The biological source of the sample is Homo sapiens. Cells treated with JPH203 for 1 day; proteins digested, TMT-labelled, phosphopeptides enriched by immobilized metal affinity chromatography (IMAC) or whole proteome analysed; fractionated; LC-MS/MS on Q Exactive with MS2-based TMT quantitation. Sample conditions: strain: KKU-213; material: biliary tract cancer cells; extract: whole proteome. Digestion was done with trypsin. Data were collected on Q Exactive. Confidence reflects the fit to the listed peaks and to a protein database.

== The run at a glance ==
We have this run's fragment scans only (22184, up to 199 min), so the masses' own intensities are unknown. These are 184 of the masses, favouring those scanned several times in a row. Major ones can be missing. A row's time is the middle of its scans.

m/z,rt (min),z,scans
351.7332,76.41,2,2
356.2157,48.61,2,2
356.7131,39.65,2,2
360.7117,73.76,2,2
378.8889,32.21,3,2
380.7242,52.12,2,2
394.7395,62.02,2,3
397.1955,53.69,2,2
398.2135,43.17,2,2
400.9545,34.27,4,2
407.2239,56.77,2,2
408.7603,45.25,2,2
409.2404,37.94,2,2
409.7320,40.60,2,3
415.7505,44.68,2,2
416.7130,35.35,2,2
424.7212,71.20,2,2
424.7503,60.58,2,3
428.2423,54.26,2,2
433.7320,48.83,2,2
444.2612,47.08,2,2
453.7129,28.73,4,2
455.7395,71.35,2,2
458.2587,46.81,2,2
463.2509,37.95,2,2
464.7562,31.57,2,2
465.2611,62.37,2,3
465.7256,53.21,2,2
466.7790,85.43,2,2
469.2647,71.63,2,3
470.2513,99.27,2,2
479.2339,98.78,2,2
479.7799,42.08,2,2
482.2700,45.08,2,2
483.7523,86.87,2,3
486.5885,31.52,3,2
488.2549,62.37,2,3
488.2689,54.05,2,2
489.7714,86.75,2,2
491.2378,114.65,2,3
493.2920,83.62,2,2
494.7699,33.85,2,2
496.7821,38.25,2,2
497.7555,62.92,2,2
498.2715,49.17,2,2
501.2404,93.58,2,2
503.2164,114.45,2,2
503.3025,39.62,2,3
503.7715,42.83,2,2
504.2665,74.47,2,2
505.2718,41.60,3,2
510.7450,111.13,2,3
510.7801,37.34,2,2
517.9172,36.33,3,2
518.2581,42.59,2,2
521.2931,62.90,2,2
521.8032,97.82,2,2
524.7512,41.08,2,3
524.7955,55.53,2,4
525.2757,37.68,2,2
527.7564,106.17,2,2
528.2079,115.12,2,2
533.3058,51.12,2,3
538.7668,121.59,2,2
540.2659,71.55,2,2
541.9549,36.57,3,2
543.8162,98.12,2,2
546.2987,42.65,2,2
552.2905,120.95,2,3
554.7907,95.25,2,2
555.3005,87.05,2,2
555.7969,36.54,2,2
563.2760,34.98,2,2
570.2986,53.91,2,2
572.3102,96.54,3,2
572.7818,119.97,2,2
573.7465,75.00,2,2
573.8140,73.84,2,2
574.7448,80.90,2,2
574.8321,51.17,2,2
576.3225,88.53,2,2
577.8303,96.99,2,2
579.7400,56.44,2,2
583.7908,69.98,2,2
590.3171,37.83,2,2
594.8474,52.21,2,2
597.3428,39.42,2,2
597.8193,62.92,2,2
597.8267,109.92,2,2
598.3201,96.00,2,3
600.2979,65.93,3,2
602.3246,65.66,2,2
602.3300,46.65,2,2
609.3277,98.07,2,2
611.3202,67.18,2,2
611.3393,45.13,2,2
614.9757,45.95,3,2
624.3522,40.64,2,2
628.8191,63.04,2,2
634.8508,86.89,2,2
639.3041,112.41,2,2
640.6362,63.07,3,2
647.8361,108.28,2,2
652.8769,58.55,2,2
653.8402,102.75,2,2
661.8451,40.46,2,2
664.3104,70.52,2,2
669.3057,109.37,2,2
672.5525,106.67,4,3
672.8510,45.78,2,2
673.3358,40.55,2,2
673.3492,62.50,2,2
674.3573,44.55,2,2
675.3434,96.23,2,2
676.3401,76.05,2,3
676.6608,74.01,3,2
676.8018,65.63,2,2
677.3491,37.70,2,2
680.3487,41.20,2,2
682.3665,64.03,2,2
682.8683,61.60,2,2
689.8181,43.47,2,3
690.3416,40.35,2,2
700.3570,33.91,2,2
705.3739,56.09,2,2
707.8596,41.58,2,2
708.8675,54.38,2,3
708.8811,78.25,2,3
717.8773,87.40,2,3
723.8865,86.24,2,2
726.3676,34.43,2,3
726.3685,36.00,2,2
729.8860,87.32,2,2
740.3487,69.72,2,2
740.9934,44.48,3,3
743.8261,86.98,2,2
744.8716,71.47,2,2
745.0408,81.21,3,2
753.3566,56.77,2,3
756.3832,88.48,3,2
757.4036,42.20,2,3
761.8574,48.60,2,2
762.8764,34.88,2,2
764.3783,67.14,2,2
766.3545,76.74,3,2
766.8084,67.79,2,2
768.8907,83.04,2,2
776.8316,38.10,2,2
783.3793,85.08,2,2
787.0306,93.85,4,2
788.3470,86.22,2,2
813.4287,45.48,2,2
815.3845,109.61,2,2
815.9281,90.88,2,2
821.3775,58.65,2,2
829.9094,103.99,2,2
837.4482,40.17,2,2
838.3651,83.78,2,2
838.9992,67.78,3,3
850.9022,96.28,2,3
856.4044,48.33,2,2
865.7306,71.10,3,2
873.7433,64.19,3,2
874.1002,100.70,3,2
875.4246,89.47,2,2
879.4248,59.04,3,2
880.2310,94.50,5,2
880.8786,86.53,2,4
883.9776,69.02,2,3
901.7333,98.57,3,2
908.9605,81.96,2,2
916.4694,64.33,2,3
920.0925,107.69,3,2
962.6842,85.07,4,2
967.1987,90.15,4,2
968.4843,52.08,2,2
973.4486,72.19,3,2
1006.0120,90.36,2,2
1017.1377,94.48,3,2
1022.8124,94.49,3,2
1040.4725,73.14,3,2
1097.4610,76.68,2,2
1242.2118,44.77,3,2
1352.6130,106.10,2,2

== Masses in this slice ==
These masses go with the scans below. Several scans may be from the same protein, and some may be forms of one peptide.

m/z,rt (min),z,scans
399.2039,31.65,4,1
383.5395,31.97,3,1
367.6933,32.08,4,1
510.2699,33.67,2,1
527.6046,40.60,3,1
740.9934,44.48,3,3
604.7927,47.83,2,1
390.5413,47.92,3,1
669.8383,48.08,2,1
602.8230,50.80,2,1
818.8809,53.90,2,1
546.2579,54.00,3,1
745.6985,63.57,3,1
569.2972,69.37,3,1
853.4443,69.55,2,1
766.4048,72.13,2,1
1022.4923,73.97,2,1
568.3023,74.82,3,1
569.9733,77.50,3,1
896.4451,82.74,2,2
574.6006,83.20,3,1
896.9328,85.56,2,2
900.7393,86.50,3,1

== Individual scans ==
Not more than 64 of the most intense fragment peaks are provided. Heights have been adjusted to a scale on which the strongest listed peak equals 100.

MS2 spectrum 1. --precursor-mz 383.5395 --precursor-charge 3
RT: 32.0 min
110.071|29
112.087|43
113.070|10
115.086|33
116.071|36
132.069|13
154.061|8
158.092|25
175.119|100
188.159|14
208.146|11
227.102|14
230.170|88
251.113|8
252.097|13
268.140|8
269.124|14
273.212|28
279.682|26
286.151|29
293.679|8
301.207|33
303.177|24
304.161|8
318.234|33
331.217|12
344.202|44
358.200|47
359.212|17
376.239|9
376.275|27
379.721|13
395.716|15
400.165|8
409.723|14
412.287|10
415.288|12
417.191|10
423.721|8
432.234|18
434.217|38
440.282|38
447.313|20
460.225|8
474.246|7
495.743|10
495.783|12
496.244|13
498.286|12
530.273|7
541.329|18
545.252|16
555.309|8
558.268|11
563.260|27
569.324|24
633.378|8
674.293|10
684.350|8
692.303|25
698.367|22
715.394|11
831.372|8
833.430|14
Peak labels: y1 (175.12); y2 (303.18); y3 (434.22); y4 (563.26); y5 (692.30); b1 (301.21); b3^2 (293.68); b4 (715.39); b4^2 (358.20); b5^2 (423.72); y1-17 (158.09); y2-17 (286.15); y3-17 (417.19); y4-18 (545.25); y5-18 (674.29); y6-17 (831.37); b2-17 (440.28); b3-17 (569.32); b4-17 (698.37); a1 (273.21); imm. R-17 (112.09); cleaved tag (230.17)
Leading candidate: (tmt)-AREEMQR (0.99)

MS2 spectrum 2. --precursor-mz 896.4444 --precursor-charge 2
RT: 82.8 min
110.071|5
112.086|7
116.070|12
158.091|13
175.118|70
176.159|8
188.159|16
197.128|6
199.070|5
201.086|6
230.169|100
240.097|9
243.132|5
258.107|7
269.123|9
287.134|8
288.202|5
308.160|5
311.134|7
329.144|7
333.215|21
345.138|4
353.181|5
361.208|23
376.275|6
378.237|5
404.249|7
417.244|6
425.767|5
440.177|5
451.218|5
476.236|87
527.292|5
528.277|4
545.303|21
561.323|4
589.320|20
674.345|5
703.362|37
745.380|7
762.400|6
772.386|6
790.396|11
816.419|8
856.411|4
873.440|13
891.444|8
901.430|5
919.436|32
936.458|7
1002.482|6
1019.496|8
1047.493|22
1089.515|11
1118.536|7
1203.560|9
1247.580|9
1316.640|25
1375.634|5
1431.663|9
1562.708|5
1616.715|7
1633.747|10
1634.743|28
Peak labels: y1 (175.12); y3 (417.24); y4 (545.30); y5 (674.35); y6 (745.38); y7 (873.44); y8 (1002.48); y9 (1089.52); y10 (1203.56); y11 (1316.64); y12 (1431.66); b1 (361.21); b2 (476.24); b3 (589.32); b4 (703.36); b5 (790.40); b6 (919.44); b7 (1047.49); b8 (1118.54); b9 (1247.58); b10 (1375.63); y1-17 (158.09); y2-17 (287.13); y4-18 (527.29); y4-17 (528.28); y7-17 (856.41); b5-18 (772.39); b6-18 (901.43); a1 (333.22); a3 (561.32); a5 (762.40); a6 (891.44); a7 (1019.50); int(AE) (201.09); int(EQ-18) (240.10); int(LE) (243.13); int(EQ) (258.11); int(EQA-18) (311.13); int(EQA) (329.14); int(SEQ) (345.14); imm. R-17 (112.09); cleaved tag (230.17)
Leading candidate: (tmt)-MDLNSEQAEQLER (0.99)

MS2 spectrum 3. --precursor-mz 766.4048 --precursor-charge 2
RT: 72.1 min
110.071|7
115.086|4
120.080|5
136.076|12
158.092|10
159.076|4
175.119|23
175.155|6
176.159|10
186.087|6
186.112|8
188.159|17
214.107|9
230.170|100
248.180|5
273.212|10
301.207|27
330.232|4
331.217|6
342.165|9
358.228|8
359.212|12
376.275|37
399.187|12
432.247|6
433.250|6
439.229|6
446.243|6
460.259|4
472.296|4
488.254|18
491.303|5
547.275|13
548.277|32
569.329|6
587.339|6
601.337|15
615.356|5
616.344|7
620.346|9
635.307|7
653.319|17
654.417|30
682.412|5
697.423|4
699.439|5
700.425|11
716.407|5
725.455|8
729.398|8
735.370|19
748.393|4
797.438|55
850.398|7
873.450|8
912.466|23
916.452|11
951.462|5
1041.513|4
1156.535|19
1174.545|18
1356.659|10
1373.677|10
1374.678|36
Peak labels: y1 (376.28); y2 (491.30); y3 (620.35); y4 (735.37); b1 (331.22); b2 (460.26); b5 (797.44); b6 (912.47); b7 (1041.51); b8 (1156.54); a3 (569.33); imm. H (110.07); cleaved tag (230.17)
Leading candidate: (tmt)-TEHLSDQ(deam)DK(tmt) (0.99)

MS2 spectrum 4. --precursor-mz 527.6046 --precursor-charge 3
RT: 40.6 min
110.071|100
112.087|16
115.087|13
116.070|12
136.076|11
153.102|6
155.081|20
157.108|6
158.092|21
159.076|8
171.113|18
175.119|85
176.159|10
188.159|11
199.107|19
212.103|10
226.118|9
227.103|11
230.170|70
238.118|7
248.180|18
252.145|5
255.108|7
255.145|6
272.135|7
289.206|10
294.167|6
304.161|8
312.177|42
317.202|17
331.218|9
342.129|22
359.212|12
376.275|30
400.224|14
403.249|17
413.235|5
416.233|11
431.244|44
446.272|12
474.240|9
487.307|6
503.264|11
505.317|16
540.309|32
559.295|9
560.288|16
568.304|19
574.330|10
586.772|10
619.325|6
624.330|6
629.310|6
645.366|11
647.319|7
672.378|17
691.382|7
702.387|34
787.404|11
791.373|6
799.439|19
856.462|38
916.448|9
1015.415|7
Peak labels: y1 (175.12); y5 (559.30); y6 (672.38); y7 (787.40); y8 (916.45); b1 (317.20); b2 (431.24); b3 (568.30); y1-18 (157.11); y1-17 (158.09); y2-17 (272.14); b2-18 (413.24); a1 (289.21); a2 (403.25); a3 (540.31); int(PED) (342.13); imm. H (110.07); imm. R-17 (112.09); cleaved tag (230.17)
Leading candidate: (tmt)-SNHPEDLQAANR (0.99)

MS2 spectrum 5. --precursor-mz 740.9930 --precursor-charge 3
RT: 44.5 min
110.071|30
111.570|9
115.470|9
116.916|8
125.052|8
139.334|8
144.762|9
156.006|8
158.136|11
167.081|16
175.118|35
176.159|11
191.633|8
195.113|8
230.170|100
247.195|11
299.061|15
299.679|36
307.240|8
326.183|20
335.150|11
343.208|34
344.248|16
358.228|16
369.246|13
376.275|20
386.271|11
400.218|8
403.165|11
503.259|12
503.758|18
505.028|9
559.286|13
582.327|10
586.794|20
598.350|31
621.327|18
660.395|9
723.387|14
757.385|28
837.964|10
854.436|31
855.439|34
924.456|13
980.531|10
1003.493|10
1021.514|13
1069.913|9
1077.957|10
Peak labels: y1 (175.12); y3 (343.21); y5 (559.29); y7 (757.39); y8 (854.44); b1 (386.27); b3 (598.35); b3^2 (299.68); y3-17 (326.18); b8-98^2 (503.26); imm. H (110.07); cleaved tag (230.17); y8 13C (855.44)
Leading candidate: (tmt)-RPDHSGGS(ph)PS(ph)PPTSEPAR (0.65); (tmt)-RPDHS(ph)GGSPS(ph)PPTSEPAR (0.20)
Same sequence; the site is what is uncertain.

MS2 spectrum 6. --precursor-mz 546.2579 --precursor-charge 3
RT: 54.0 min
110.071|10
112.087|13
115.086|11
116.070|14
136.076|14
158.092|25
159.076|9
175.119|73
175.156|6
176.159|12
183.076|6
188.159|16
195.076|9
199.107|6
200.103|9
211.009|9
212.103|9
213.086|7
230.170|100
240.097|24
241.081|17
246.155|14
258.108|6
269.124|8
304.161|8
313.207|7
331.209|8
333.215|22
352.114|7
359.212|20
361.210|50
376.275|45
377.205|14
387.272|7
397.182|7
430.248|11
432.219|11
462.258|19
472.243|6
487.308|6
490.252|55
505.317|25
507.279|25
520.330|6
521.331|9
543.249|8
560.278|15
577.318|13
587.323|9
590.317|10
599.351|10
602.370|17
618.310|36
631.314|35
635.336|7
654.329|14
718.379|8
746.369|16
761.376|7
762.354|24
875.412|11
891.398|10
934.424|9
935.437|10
Peak labels: y1 (175.12); y2 (304.16); y3 (432.22); y4 (560.28); y5 (631.31); y6 (762.35); y7 (891.40); b1 (361.21); b2 (490.25); b3 (618.31); b4 (746.37); b5 (875.41); y1-17 (158.09); y4-17 (543.25); b2-18 (472.24); a1 (333.22); a2 (462.26); a3 (590.32); a4 (718.38); int(AQ) (200.10); int(EQ-18) (240.10); int(EQ) (258.11); imm. R-17 (112.09); cleaved tag (230.17)
Leading candidate: (tmt)-MEQQEMAQQER (0.99)

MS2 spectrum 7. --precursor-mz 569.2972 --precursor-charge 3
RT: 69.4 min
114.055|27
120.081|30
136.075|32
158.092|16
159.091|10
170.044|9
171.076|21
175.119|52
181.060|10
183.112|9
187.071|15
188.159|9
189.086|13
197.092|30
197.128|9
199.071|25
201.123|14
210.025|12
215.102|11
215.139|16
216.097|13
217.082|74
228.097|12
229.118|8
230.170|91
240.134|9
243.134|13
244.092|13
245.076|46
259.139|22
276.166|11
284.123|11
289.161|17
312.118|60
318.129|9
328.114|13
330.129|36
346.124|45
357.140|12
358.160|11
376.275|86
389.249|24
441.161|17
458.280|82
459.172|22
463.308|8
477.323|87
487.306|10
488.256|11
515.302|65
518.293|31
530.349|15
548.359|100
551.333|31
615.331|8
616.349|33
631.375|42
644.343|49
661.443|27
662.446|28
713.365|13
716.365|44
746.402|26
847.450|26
Peak labels: y1 (175.12); y2 (276.17); y3 (389.25); y4 (518.29); y5 (631.38); y6 (746.40); y7 (847.45); y8^2 (488.26); b1 (458.28); b2 (515.30); b3 (644.34); y1-17 (158.09); y2-17 (259.14); b4-18 (713.37); a2 (487.31); a3 (616.35); int(DIE) (358.16); cleaved tag (230.17)
Leading candidate: (tmt)-K(succ)GESQTDIEITR (0.90)

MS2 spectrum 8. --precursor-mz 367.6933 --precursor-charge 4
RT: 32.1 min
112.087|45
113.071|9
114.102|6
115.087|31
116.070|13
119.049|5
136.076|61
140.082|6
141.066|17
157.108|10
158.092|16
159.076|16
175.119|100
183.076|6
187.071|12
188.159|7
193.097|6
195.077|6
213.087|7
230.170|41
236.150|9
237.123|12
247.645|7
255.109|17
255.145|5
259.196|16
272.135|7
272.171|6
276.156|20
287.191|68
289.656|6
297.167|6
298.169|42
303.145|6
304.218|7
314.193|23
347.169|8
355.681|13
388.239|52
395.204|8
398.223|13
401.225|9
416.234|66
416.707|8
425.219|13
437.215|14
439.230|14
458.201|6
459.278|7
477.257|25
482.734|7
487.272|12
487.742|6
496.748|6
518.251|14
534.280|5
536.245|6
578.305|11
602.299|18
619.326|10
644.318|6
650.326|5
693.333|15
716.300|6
Peak labels: y1 (175.12); y3^2 (247.65); y4^2 (298.17); y5^2 (355.68); b1 (287.19); b2 (416.23); b3 (487.27); b4 (602.30); b6^2 (437.22); b7^2 (487.74); y1-18 (157.11); y1-17 (158.09); y2-17 (314.19); y3-17 (477.26); y4-17 (578.31); y4-17^2 (289.66); y5-17 (693.33); y5-17^2 (347.17); y6-17^2 (425.22); y7-17^2 (482.73); y8-17^2 (518.25); b2-18 (398.22); a1 (259.20); a2 (388.24); a3 (459.28); int(AD-28) (159.08); int(AD) (187.07); int(DR) (272.14); int(ADRD) (458.20); int(RDTY) (536.25); imm. R-17 (112.09); imm. Y (136.08); cleaved tag (230.17)
Leading candidate: (tmt)-GEADRDTYRR (0.99)

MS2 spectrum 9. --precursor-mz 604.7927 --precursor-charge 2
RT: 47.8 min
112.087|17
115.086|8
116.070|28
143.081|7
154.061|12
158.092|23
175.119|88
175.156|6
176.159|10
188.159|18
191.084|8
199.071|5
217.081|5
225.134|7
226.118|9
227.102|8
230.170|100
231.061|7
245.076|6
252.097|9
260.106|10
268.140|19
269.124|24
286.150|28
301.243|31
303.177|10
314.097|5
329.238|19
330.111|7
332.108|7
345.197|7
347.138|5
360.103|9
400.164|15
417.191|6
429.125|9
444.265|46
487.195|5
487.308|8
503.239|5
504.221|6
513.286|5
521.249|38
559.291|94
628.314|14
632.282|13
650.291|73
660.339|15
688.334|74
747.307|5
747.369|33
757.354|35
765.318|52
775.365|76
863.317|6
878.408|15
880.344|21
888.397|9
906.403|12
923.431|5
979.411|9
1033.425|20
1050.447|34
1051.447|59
Peak labels: y1 (175.12); y2 (303.18); y4 (521.25); y5 (650.29); y6 (765.32); y7 (880.34); b1 (329.24); b2 (444.27); b3 (559.29); b4 (688.33); b5 (775.37); b6 (906.40); y1-17 (158.09); y2-17 (286.15); y3-17 (417.19); y4-18 (503.24); y4-17 (504.22); y5-18 (632.28); y6-18 (747.31); y7-17 (863.32); b5-18 (757.35); b6-18 (888.40); a1 (301.24); a4 (660.34); a5 (747.37); a6 (878.41); int(ES-18) (199.07); int(ES) (217.08); int(DD) (231.06); int(DE) (245.08); int(MQ) (260.11); int(DES-18) (314.10); int(DES) (332.11); int(SMQ) (347.14); int(DDE) (360.10); imm. R-17 (112.09); cleaved tag (230.17)
Leading candidate: (tmt)-VDDESMQR (0.99)

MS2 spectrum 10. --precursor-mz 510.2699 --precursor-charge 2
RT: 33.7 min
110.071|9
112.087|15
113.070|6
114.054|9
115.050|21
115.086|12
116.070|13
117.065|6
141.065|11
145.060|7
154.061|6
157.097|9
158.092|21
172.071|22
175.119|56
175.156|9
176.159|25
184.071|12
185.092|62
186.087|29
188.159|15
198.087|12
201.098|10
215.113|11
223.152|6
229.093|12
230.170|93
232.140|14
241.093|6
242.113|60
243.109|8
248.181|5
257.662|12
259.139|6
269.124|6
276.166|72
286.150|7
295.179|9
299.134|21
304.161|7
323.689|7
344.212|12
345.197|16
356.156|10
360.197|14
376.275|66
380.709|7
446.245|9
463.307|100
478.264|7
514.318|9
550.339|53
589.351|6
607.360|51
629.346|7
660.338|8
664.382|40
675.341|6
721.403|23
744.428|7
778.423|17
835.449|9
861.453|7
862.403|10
Peak labels: y1 (376.28); y2 (463.31); y3 (550.34); y4 (607.36); y5 (664.38); y6 (721.40); y7 (778.42); y8 (835.45); b1 (114.05); b2 (185.09); b3 (242.11); b4 (299.13); b5 (356.16); y4-18 (589.35); y5-18^2 (323.69); y7-18^2 (380.71); a2 (157.10); int(GG) (115.05); int(GS-28) (117.07); int(GS) (145.06); int(GGG) (172.07); int(AGG) (186.09); int(GGGG) (229.09); int(AGGG) (243.11); cleaved tag (230.17)
Leading candidate: (ac)-AAGGGGGSSK(tmt) (0.99)

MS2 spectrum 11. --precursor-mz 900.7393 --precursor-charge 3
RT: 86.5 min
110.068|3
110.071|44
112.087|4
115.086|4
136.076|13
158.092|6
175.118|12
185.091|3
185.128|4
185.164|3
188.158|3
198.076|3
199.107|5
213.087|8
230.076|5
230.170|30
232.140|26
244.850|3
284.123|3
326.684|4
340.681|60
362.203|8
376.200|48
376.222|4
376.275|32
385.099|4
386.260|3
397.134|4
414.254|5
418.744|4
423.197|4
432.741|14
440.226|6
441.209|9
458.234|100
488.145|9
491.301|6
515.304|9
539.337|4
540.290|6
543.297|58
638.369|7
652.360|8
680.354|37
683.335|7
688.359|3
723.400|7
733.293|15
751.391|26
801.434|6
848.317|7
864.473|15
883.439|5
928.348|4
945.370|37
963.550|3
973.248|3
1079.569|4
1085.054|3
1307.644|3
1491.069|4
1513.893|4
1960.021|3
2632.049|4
Peak labels: y1 (175.12); y2 (232.14); y4 (458.23); y6 (733.29); y7 (848.32); y8 (945.37); b2 (414.25); b3 (543.30); b4 (680.35); b4^2 (340.68); b5 (751.39); b5^2 (376.20); b6 (864.47); b6^2 (432.74); b7 (963.55); b10 (1307.64); y1-17 (158.09); y4-18 (440.23); y4-17 (441.21); y8-17 (928.35); a2 (386.26); a3 (515.30); a4 (652.36); a5 (723.40); int(DP-28) (185.09); int(AL) (185.13); int(DP) (213.09); int(DN) (230.08); int(PEG) (284.12); int(DPDC(cam)) (488.15); imm. H (110.07); imm. R-17 (112.09); imm. Y (136.08); cleaved tag (230.17)
Leading candidate: (tmt)-PSEHALVDNDGLYDPDC(cam)DPEGR (0.99)

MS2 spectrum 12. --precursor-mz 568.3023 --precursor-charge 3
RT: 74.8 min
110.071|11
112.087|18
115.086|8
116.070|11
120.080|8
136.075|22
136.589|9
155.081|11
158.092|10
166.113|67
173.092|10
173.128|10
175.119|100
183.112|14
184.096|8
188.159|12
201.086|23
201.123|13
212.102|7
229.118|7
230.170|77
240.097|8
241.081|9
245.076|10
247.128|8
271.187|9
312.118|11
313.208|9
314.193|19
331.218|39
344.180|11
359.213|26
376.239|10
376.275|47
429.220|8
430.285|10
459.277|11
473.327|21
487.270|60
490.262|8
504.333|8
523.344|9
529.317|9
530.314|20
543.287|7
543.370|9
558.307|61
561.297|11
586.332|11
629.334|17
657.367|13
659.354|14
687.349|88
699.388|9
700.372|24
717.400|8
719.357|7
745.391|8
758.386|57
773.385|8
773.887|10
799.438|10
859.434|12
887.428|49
Peak labels: y1 (175.12); y2^2 (166.11); y6 (887.43); b1 (331.22); b4 (717.40); b4^2 (359.21); y1-17 (158.09); y2-18 (313.21); y2-17 (314.19); b4-18 (699.39); b4-17 (700.37); b5-17 (799.44); imm. R-17 (112.09); imm. F (120.08); cleaved tag (230.17)
Leading candidate: (tmt)-TRTEVFEIS(ph)RR (0.55); (tmt)-T(ph)RTEVFEISRR (0.30)
Same sequence; the site is what is uncertain.

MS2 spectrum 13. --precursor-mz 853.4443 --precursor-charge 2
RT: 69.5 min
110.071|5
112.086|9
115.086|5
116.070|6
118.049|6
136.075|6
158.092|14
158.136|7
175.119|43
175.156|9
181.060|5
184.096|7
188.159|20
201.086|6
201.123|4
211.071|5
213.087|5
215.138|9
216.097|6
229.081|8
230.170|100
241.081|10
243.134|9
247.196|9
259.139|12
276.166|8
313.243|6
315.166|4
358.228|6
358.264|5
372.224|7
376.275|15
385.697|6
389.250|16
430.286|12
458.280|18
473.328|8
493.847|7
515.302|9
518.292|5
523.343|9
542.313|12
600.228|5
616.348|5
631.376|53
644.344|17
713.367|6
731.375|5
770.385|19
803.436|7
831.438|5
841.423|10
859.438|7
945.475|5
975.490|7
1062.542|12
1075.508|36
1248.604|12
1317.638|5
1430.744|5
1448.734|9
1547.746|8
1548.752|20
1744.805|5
The same neutral mass as scan 7, at another charge and at about the same time. The peaks in common include that scan's b1, b2, b3, y1, y2, y3, y4 and y5.
Peak labels: y1 (175.12); y2 (276.17); y3 (389.25); y4 (518.29); y5 (631.38); y9 (1062.54); y11 (1248.60); b1 (458.28); b2 (515.30); b3 (644.34); b4 (731.38); b5 (859.44); b7 (1075.51); b9 (1317.64); y1-17 (158.09); y2-17 (259.14); y3-17 (372.22); b4-18 (713.37); b5-18 (841.42); a1 (430.29); a3 (616.35); a5 (831.44); int(IT) (215.14); int(SQ) (216.10); int(IE) (243.13); imm. R-17 (112.09); cleaved tag (230.17)
Leading candidate: (tmt)-K(succ)GESQTDIEITR (0.90)

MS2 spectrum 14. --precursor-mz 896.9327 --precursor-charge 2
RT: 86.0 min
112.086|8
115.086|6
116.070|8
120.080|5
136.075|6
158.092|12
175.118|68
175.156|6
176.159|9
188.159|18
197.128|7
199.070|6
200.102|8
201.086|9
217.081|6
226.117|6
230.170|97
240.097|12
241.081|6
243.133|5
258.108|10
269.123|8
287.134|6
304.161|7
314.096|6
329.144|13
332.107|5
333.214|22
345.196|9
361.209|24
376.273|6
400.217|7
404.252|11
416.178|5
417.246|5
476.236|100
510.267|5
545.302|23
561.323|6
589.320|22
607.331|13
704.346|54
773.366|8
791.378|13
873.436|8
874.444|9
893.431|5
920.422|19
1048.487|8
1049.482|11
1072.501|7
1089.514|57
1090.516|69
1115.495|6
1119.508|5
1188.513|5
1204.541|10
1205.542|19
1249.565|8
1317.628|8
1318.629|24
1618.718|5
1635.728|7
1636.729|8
Against scan 2, this peptide measures about 0.98 Da heavier. Shared peaks include scan 2's b1, b2, b3, y1, y3, y4, y7 and y9. Moved by the same mass: that scan's b4 to 704.35, b5 to 791.38, b6 to 920.42, b7 to 1048.49, b8 to 1119.51.
Peak labels: y1 (175.12); y2 (304.16); y3 (417.25); y4 (545.30); y7 (873.44); y9 (1089.51); y10 (1204.54); y11 (1317.63); b1 (361.21); b2 (476.24); b3 (589.32); b4 (704.35); b5 (791.38); b6 (920.42); b7 (1048.49); b8 (1119.51); y1-17 (158.09); y2-17 (287.13); y3-17 (400.22); b5-18 (773.37); a1 (333.21); a3 (561.32); int(SE-18) (199.07); int(QA) (200.10); int(AE) (201.09); int(SE) (217.08); int(EQ-18) (240.10); int(LE) (243.13); int(EQ) (258.11); int(N(deam)SE-18) (314.10); int(EQA) (329.14); int(N(deam)SE) (332.11); int(SEQA) (416.18); imm. R-17 (112.09); cleaved tag (230.17); y7 13C (874.44); b7 13C (1049.48); y9 13C (1090.52)
Leading candidate: (tmt)-MDLN(deam)SEQAEQLER (0.99)

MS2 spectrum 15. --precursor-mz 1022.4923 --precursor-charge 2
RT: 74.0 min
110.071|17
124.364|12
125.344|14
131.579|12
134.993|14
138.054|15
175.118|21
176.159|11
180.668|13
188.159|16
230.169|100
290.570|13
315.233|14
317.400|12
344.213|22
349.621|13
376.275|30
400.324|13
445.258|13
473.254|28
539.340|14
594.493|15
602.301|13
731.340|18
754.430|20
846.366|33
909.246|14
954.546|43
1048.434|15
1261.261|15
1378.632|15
Peak labels: y1 (376.28); y2 (539.34); y4 (754.43); y6 (954.55); b1 (344.21); b2 (473.25); b3 (602.30); b4 (731.34); b5 (846.37); a2 (445.26); cleaved tag (230.17)
Leading candidate: (tmt)-NEEEN(deam)EN(deam)SISQYK(tmt) (0.98)

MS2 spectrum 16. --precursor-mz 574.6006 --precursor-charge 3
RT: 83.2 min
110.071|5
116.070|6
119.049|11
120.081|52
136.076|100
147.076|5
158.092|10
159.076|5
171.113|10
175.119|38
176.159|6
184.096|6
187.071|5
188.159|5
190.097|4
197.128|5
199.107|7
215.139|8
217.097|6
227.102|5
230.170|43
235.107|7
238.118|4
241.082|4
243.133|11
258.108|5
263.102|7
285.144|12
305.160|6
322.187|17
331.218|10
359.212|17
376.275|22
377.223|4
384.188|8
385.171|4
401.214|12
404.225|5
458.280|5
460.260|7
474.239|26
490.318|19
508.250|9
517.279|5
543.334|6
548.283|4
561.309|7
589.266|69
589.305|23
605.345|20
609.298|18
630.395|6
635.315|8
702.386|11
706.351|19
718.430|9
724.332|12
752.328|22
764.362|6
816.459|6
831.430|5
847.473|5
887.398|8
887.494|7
Peak labels: y1 (175.12); y2 (322.19); y4 (508.25); y5 (609.30); y6 (706.35); b1 (359.21); b2 (474.24); b3 (589.27); b4 (752.33); y1-17 (158.09); y2-17 (305.16); a1 (331.22); a4 (724.33); int(TG) (159.08); int(TP-28) (171.11); int(GE) (187.07); int(TP) (199.11); int(PTGE) (385.17); imm. F (120.08); imm. Y (136.08); cleaved tag (230.17)
Leading candidate: (tmt)-EN(deam)DYYTPTGEFR (0.99)

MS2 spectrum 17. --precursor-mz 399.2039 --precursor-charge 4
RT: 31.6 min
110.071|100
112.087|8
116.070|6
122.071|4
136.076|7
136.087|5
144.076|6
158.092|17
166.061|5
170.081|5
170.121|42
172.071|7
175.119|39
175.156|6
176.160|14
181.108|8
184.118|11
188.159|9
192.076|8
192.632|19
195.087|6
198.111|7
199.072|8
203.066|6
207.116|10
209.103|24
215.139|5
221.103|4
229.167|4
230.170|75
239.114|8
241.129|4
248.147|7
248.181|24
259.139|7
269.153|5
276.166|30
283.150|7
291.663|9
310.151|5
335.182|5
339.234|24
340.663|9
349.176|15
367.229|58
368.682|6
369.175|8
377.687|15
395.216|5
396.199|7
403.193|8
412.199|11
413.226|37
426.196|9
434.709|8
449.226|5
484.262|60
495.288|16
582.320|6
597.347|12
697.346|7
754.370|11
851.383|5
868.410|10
Peak labels: y1 (175.12); y2 (276.17); y3 (413.23); y3^2 (207.12); y4 (484.26); y5 (597.35); y8^2 (449.23); b1 (367.23); b1^2 (184.12); b2 (495.29); b2^2 (248.15); b3 (582.32); b3^2 (291.66); b4 (697.35); b4^2 (349.18); b5 (754.37); b5^2 (377.69); b6 (868.41); b6^2 (434.71); y1-17 (158.09); y2-17 (259.14); y3-18 (395.22); y3-17 (396.20); y3-18^2 (198.11); b3-17^2 (283.15); b4-17^2 (340.66); b5-18^2 (368.68); b5-17^2 (369.18); b6-17 (851.38); b6-17^2 (426.20); a1 (339.23); int(GN-28) (144.08); int(GN) (172.07); int(AH-28) (181.11); int(SD) (203.07); int(AH) (209.10); int(HT-18) (221.10); int(HT) (239.11); int(AHT) (310.15); imm. H (110.07); imm. R-17 (112.09); cleaved tag (230.17)
Leading candidate: (tmt)-HQSDGNEIAHTR (0.99)

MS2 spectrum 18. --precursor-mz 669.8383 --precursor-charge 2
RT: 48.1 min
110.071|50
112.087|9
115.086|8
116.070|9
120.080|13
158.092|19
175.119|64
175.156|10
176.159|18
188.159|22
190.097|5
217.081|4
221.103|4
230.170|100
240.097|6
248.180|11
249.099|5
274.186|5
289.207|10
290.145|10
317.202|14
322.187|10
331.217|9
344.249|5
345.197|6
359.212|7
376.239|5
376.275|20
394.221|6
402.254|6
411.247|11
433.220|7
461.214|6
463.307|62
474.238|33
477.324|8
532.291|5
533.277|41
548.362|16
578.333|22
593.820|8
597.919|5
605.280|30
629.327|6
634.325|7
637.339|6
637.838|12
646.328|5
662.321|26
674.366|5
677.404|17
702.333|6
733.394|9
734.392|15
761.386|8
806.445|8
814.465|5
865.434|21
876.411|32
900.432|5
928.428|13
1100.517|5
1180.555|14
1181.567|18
Peak labels: y1 (175.12); y2 (274.19); y3 (411.25); y5 (637.34); y6 (734.39); y7 (865.43); y7^2 (433.22); b1 (359.21); b2 (474.24); b3 (605.28); b4 (702.33); b6 (928.43); y1-17 (158.09); y3-17 (394.22); a1 (331.22); a6 (900.43); int(PPEH) (461.21); imm. H (110.07); imm. R-17 (112.09); cleaved tag (230.17)
Leading candidate: (tmt)-EDMPPEHVR (0.99)
Likely also present: (tmt)-STDEVDSK(tmt), 2+, precursor 669.86. Ions: y1 (376.28); y2 (463.31); b3 (533.28); y3 (578.33); b4 (662.32); y4 (677.40); b5 (761.39); y5 (806.45); b6 (876.41)

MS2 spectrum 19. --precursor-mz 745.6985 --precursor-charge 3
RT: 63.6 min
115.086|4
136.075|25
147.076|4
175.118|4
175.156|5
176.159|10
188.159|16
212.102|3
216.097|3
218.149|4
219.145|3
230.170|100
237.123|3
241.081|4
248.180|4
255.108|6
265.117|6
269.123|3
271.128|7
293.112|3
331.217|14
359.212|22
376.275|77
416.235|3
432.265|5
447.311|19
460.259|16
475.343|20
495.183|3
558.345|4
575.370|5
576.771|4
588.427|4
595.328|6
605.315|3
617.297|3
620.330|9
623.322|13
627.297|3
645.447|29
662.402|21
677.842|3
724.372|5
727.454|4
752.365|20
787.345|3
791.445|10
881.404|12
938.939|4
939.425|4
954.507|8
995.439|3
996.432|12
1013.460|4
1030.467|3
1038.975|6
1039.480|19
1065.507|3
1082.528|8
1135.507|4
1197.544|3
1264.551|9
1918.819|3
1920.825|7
Peak labels: y1 (376.28); y2 (447.31); y3 (575.37); y4 (662.40); y5 (791.45); y6 (954.51); y8^2 (620.33); y9^2 (677.84); y13^2 (938.94); b1 (359.21); b2 (460.26); b3 (623.32); b4 (752.37); b5 (881.40); b6 (996.43); b7^2 (576.77); b10^2 (787.35); y3-17 (558.35); b3-18 (605.32); b7-17 (1135.51); b8-17 (1264.55); a1 (331.22); a2 (432.27); a3 (595.33); a4 (724.37); int(SQ) (216.10); int(TY-28) (237.12); int(TY) (265.12); int(YE) (293.11); imm. Y (136.08); cleaved tag (230.17)
Leading candidate: (tmt)-ETYEEDREYESQAK(tmt) (0.99)

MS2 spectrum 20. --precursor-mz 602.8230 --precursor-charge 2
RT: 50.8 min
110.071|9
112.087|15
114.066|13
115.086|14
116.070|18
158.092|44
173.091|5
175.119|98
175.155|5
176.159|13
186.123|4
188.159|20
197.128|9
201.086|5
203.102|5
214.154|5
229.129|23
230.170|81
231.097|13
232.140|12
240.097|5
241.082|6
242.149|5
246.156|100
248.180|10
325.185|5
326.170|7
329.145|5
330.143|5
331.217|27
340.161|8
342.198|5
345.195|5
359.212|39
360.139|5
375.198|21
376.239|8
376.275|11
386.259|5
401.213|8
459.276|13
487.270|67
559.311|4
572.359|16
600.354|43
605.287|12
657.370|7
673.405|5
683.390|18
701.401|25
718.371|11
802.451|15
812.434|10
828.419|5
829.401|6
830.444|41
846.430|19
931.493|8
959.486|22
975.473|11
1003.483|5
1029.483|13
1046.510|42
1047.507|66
Peak labels: y1 (175.12); y2 (246.16); y3 (375.20); y5 (605.29); y6 (718.37); y7 (846.43); b1 (359.21); b2 (487.27); b3 (600.35); b4 (701.40); b5 (830.44); b6 (959.49); y1-17 (158.09); y2-17 (229.13); y7-18 (828.42); y7-17 (829.40); b4-18 (683.39); b5-18 (812.43); a1 (331.22); a2 (459.28); a3 (572.36); a4 (673.41); a5 (802.45); a6 (931.49); int(EA-28) (173.09); int(EA) (201.09); int(TE-28) (203.10); int(QL-28) (214.15); int(TE) (231.10); int(QL) (242.15); int(TEE) (360.14); imm. R-17 (112.09); cleaved tag (230.17)
Leading candidate: (tmt)-EQLTEEAR (0.99)

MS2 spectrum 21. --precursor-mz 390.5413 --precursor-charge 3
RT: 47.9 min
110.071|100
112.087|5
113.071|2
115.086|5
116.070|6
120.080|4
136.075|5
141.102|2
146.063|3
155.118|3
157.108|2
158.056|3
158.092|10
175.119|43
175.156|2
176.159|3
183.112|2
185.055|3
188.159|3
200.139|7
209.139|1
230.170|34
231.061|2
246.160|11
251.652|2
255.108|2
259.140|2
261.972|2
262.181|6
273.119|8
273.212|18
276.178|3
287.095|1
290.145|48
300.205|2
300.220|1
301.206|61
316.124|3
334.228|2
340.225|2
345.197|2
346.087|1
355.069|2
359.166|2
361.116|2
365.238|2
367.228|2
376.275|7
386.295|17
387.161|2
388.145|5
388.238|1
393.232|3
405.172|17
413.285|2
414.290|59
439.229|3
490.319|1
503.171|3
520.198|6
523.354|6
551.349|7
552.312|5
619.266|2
Peak labels: y1 (175.12); y2 (290.15); y3 (405.17); y4 (520.20); y5 (619.27); b1 (301.21); b2 (414.29); b3 (551.35); b3^2 (276.18); y1-18 (157.11); y1-17 (158.09); y2-17 (273.12); y3-18 (387.16); y3-17 (388.15); y4-17 (503.17); a1 (273.21); a2 (386.30); a3 (523.35); int(N(deam)N(deam)) (231.06); int(N(deam)N(deam)D) (346.09); imm. H (110.07); imm. R-17 (112.09); cleaved tag (230.17)
Leading candidate: (tmt)-ALHVN(deam)N(deam)DR (0.99)

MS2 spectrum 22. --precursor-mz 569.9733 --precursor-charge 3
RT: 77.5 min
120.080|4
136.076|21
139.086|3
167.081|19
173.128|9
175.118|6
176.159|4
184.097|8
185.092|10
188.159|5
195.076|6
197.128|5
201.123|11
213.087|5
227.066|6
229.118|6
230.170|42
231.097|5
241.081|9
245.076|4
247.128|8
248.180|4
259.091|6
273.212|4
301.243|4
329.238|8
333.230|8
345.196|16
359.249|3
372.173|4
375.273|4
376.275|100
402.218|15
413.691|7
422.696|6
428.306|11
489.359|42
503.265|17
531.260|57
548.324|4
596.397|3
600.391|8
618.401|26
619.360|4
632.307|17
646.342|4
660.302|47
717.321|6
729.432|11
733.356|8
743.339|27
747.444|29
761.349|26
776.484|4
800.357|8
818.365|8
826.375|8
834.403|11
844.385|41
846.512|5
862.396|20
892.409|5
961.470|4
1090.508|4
Peak labels: y1 (376.28); y2 (489.36); y3 (618.40); y4 (747.44); y5 (846.51); b1 (345.20); b2 (402.22); b3 (531.26); b4 (660.30); b5 (761.35); b6 (862.40); b7 (961.47); b8 (1090.51); y1-17 (359.25); y3-18 (600.39); y4-18 (729.43); b5-18 (743.34); b6-18 (844.39); a3 (503.27); a4 (632.31); a5 (733.36); a6 (834.40); int(TV-28) (173.13); int(TV) (201.12); int(ET-18) (213.09); int(VE) (229.12); int(ET) (231.10); int(EE-18) (241.08); int(EE) (259.09); int(EEI) (372.17); cleaved tag (230.17)
Leading candidate: (tmt)-DGEETTVEEIK(tmt) (0.99)

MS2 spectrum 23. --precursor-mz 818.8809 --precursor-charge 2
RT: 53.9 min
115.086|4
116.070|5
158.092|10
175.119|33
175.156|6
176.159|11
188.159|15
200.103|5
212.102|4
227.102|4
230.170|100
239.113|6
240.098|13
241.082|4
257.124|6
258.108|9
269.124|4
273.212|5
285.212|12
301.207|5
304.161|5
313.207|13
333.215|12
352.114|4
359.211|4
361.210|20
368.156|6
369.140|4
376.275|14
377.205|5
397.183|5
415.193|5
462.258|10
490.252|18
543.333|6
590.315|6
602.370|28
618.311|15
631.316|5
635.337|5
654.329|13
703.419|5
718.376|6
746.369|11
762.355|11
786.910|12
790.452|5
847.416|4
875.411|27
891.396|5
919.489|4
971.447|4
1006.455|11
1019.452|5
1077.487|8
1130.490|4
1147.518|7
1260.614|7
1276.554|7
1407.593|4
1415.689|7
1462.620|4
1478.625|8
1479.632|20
Same neutral mass as scan 6, in a different charge state and at about the same time. Shared peaks include scan 6's b3, b4, b5, y1, y2, y5, y6 and y7.
Peak labels: y1 (175.12); y2 (304.16); y5 (631.32); y6 (762.36); y7 (891.40); y8 (1019.45); y9 (1147.52); y10 (1276.55); b1 (361.21); b2 (490.25); b3 (618.31); b4 (746.37); b5 (875.41); b6 (1006.46); b7 (1077.49); y1-17 (158.09); y3-17 (415.19); y9-17 (1130.49); a1 (333.22); a2 (462.26); a3 (590.32); a4 (718.38); a5 (847.42); cleaved tag (230.17)
Leading candidate: (tmt)-MEQQEMAQQER (0.99)

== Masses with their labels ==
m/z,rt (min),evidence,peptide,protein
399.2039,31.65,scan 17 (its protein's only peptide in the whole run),(tmt)-HQSDGNEIAHTR,SIPA1L1 (rests on one peptide)
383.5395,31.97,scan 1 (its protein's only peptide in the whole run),(tmt)-AREEMQR,CWC25 (rests on one peptide)
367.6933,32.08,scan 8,(tmt)-GEADRDTYRR,RPS10
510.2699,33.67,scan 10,(ac)-AAGGGGGSSK(tmt),RPRD2
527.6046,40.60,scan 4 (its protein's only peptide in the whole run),(tmt)-SNHPEDLQAANR,GGA2 (rests on one peptide)
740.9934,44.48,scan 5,(tmt)-RPDHSGGS(ph)PS(ph)PPTSEPAR (site uncertain),SNIP1
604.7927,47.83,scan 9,(tmt)-VDDESMQR,PRPF8
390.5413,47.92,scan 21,(tmt)-ALHVN(deam)N(deam)DR,PRPF8
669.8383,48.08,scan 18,(tmt)-EDMPPEHVR,PRPF8
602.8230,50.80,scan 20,(tmt)-EQLTEEAR,DNAJB11
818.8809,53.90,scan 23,(tmt)-MEQQEMAQQER,RRP36
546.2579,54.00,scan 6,(tmt)-MEQQEMAQQER,RRP36
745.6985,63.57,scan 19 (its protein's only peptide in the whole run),(tmt)-ETYEEDREYESQAK(tmt),HNRNPLL (rests on one peptide)
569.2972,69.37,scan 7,(tmt)-K(succ)GESQTDIEITR,CCT3
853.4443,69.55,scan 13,(tmt)-K(succ)GESQTDIEITR,CCT3
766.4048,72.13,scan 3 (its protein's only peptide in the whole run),(tmt)-TEHLSDQ(deam)DK(tmt),ANKRD13D (rests on one peptide)
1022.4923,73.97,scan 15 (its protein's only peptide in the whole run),(tmt)-NEEEN(deam)EN(deam)SISQYK(tmt),MRPS35 (rests on one peptide)
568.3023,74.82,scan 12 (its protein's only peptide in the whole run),(tmt)-TRTEVFEIS(ph)RR (site uncertain),PDGFB (rests on one peptide)
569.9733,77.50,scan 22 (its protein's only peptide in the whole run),(tmt)-DGEETTVEEIK(tmt),ACSF2 (rests on one peptide)
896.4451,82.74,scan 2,(tmt)-MDLNSEQAEQLER,FAM98B
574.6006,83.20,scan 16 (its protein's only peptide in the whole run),(tmt)-EN(deam)DYYTPTGEFR,STT3A (rests on one peptide)
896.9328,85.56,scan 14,(tmt)-MDLN(deam)SEQAEQLER,FAM98B
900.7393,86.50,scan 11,(tmt)-PSEHALVDNDGLYDPDC(cam)DPEGR,TACSTD2

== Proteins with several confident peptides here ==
- Scans 9, 18 and 21: 3 peptides of Pre-mRNA-processing-splicing factor 8 (PRPF8, Q6P2Q9). These scans cover residues 59-67, 1232-1239 and 1942-1949 of its 2335 residues.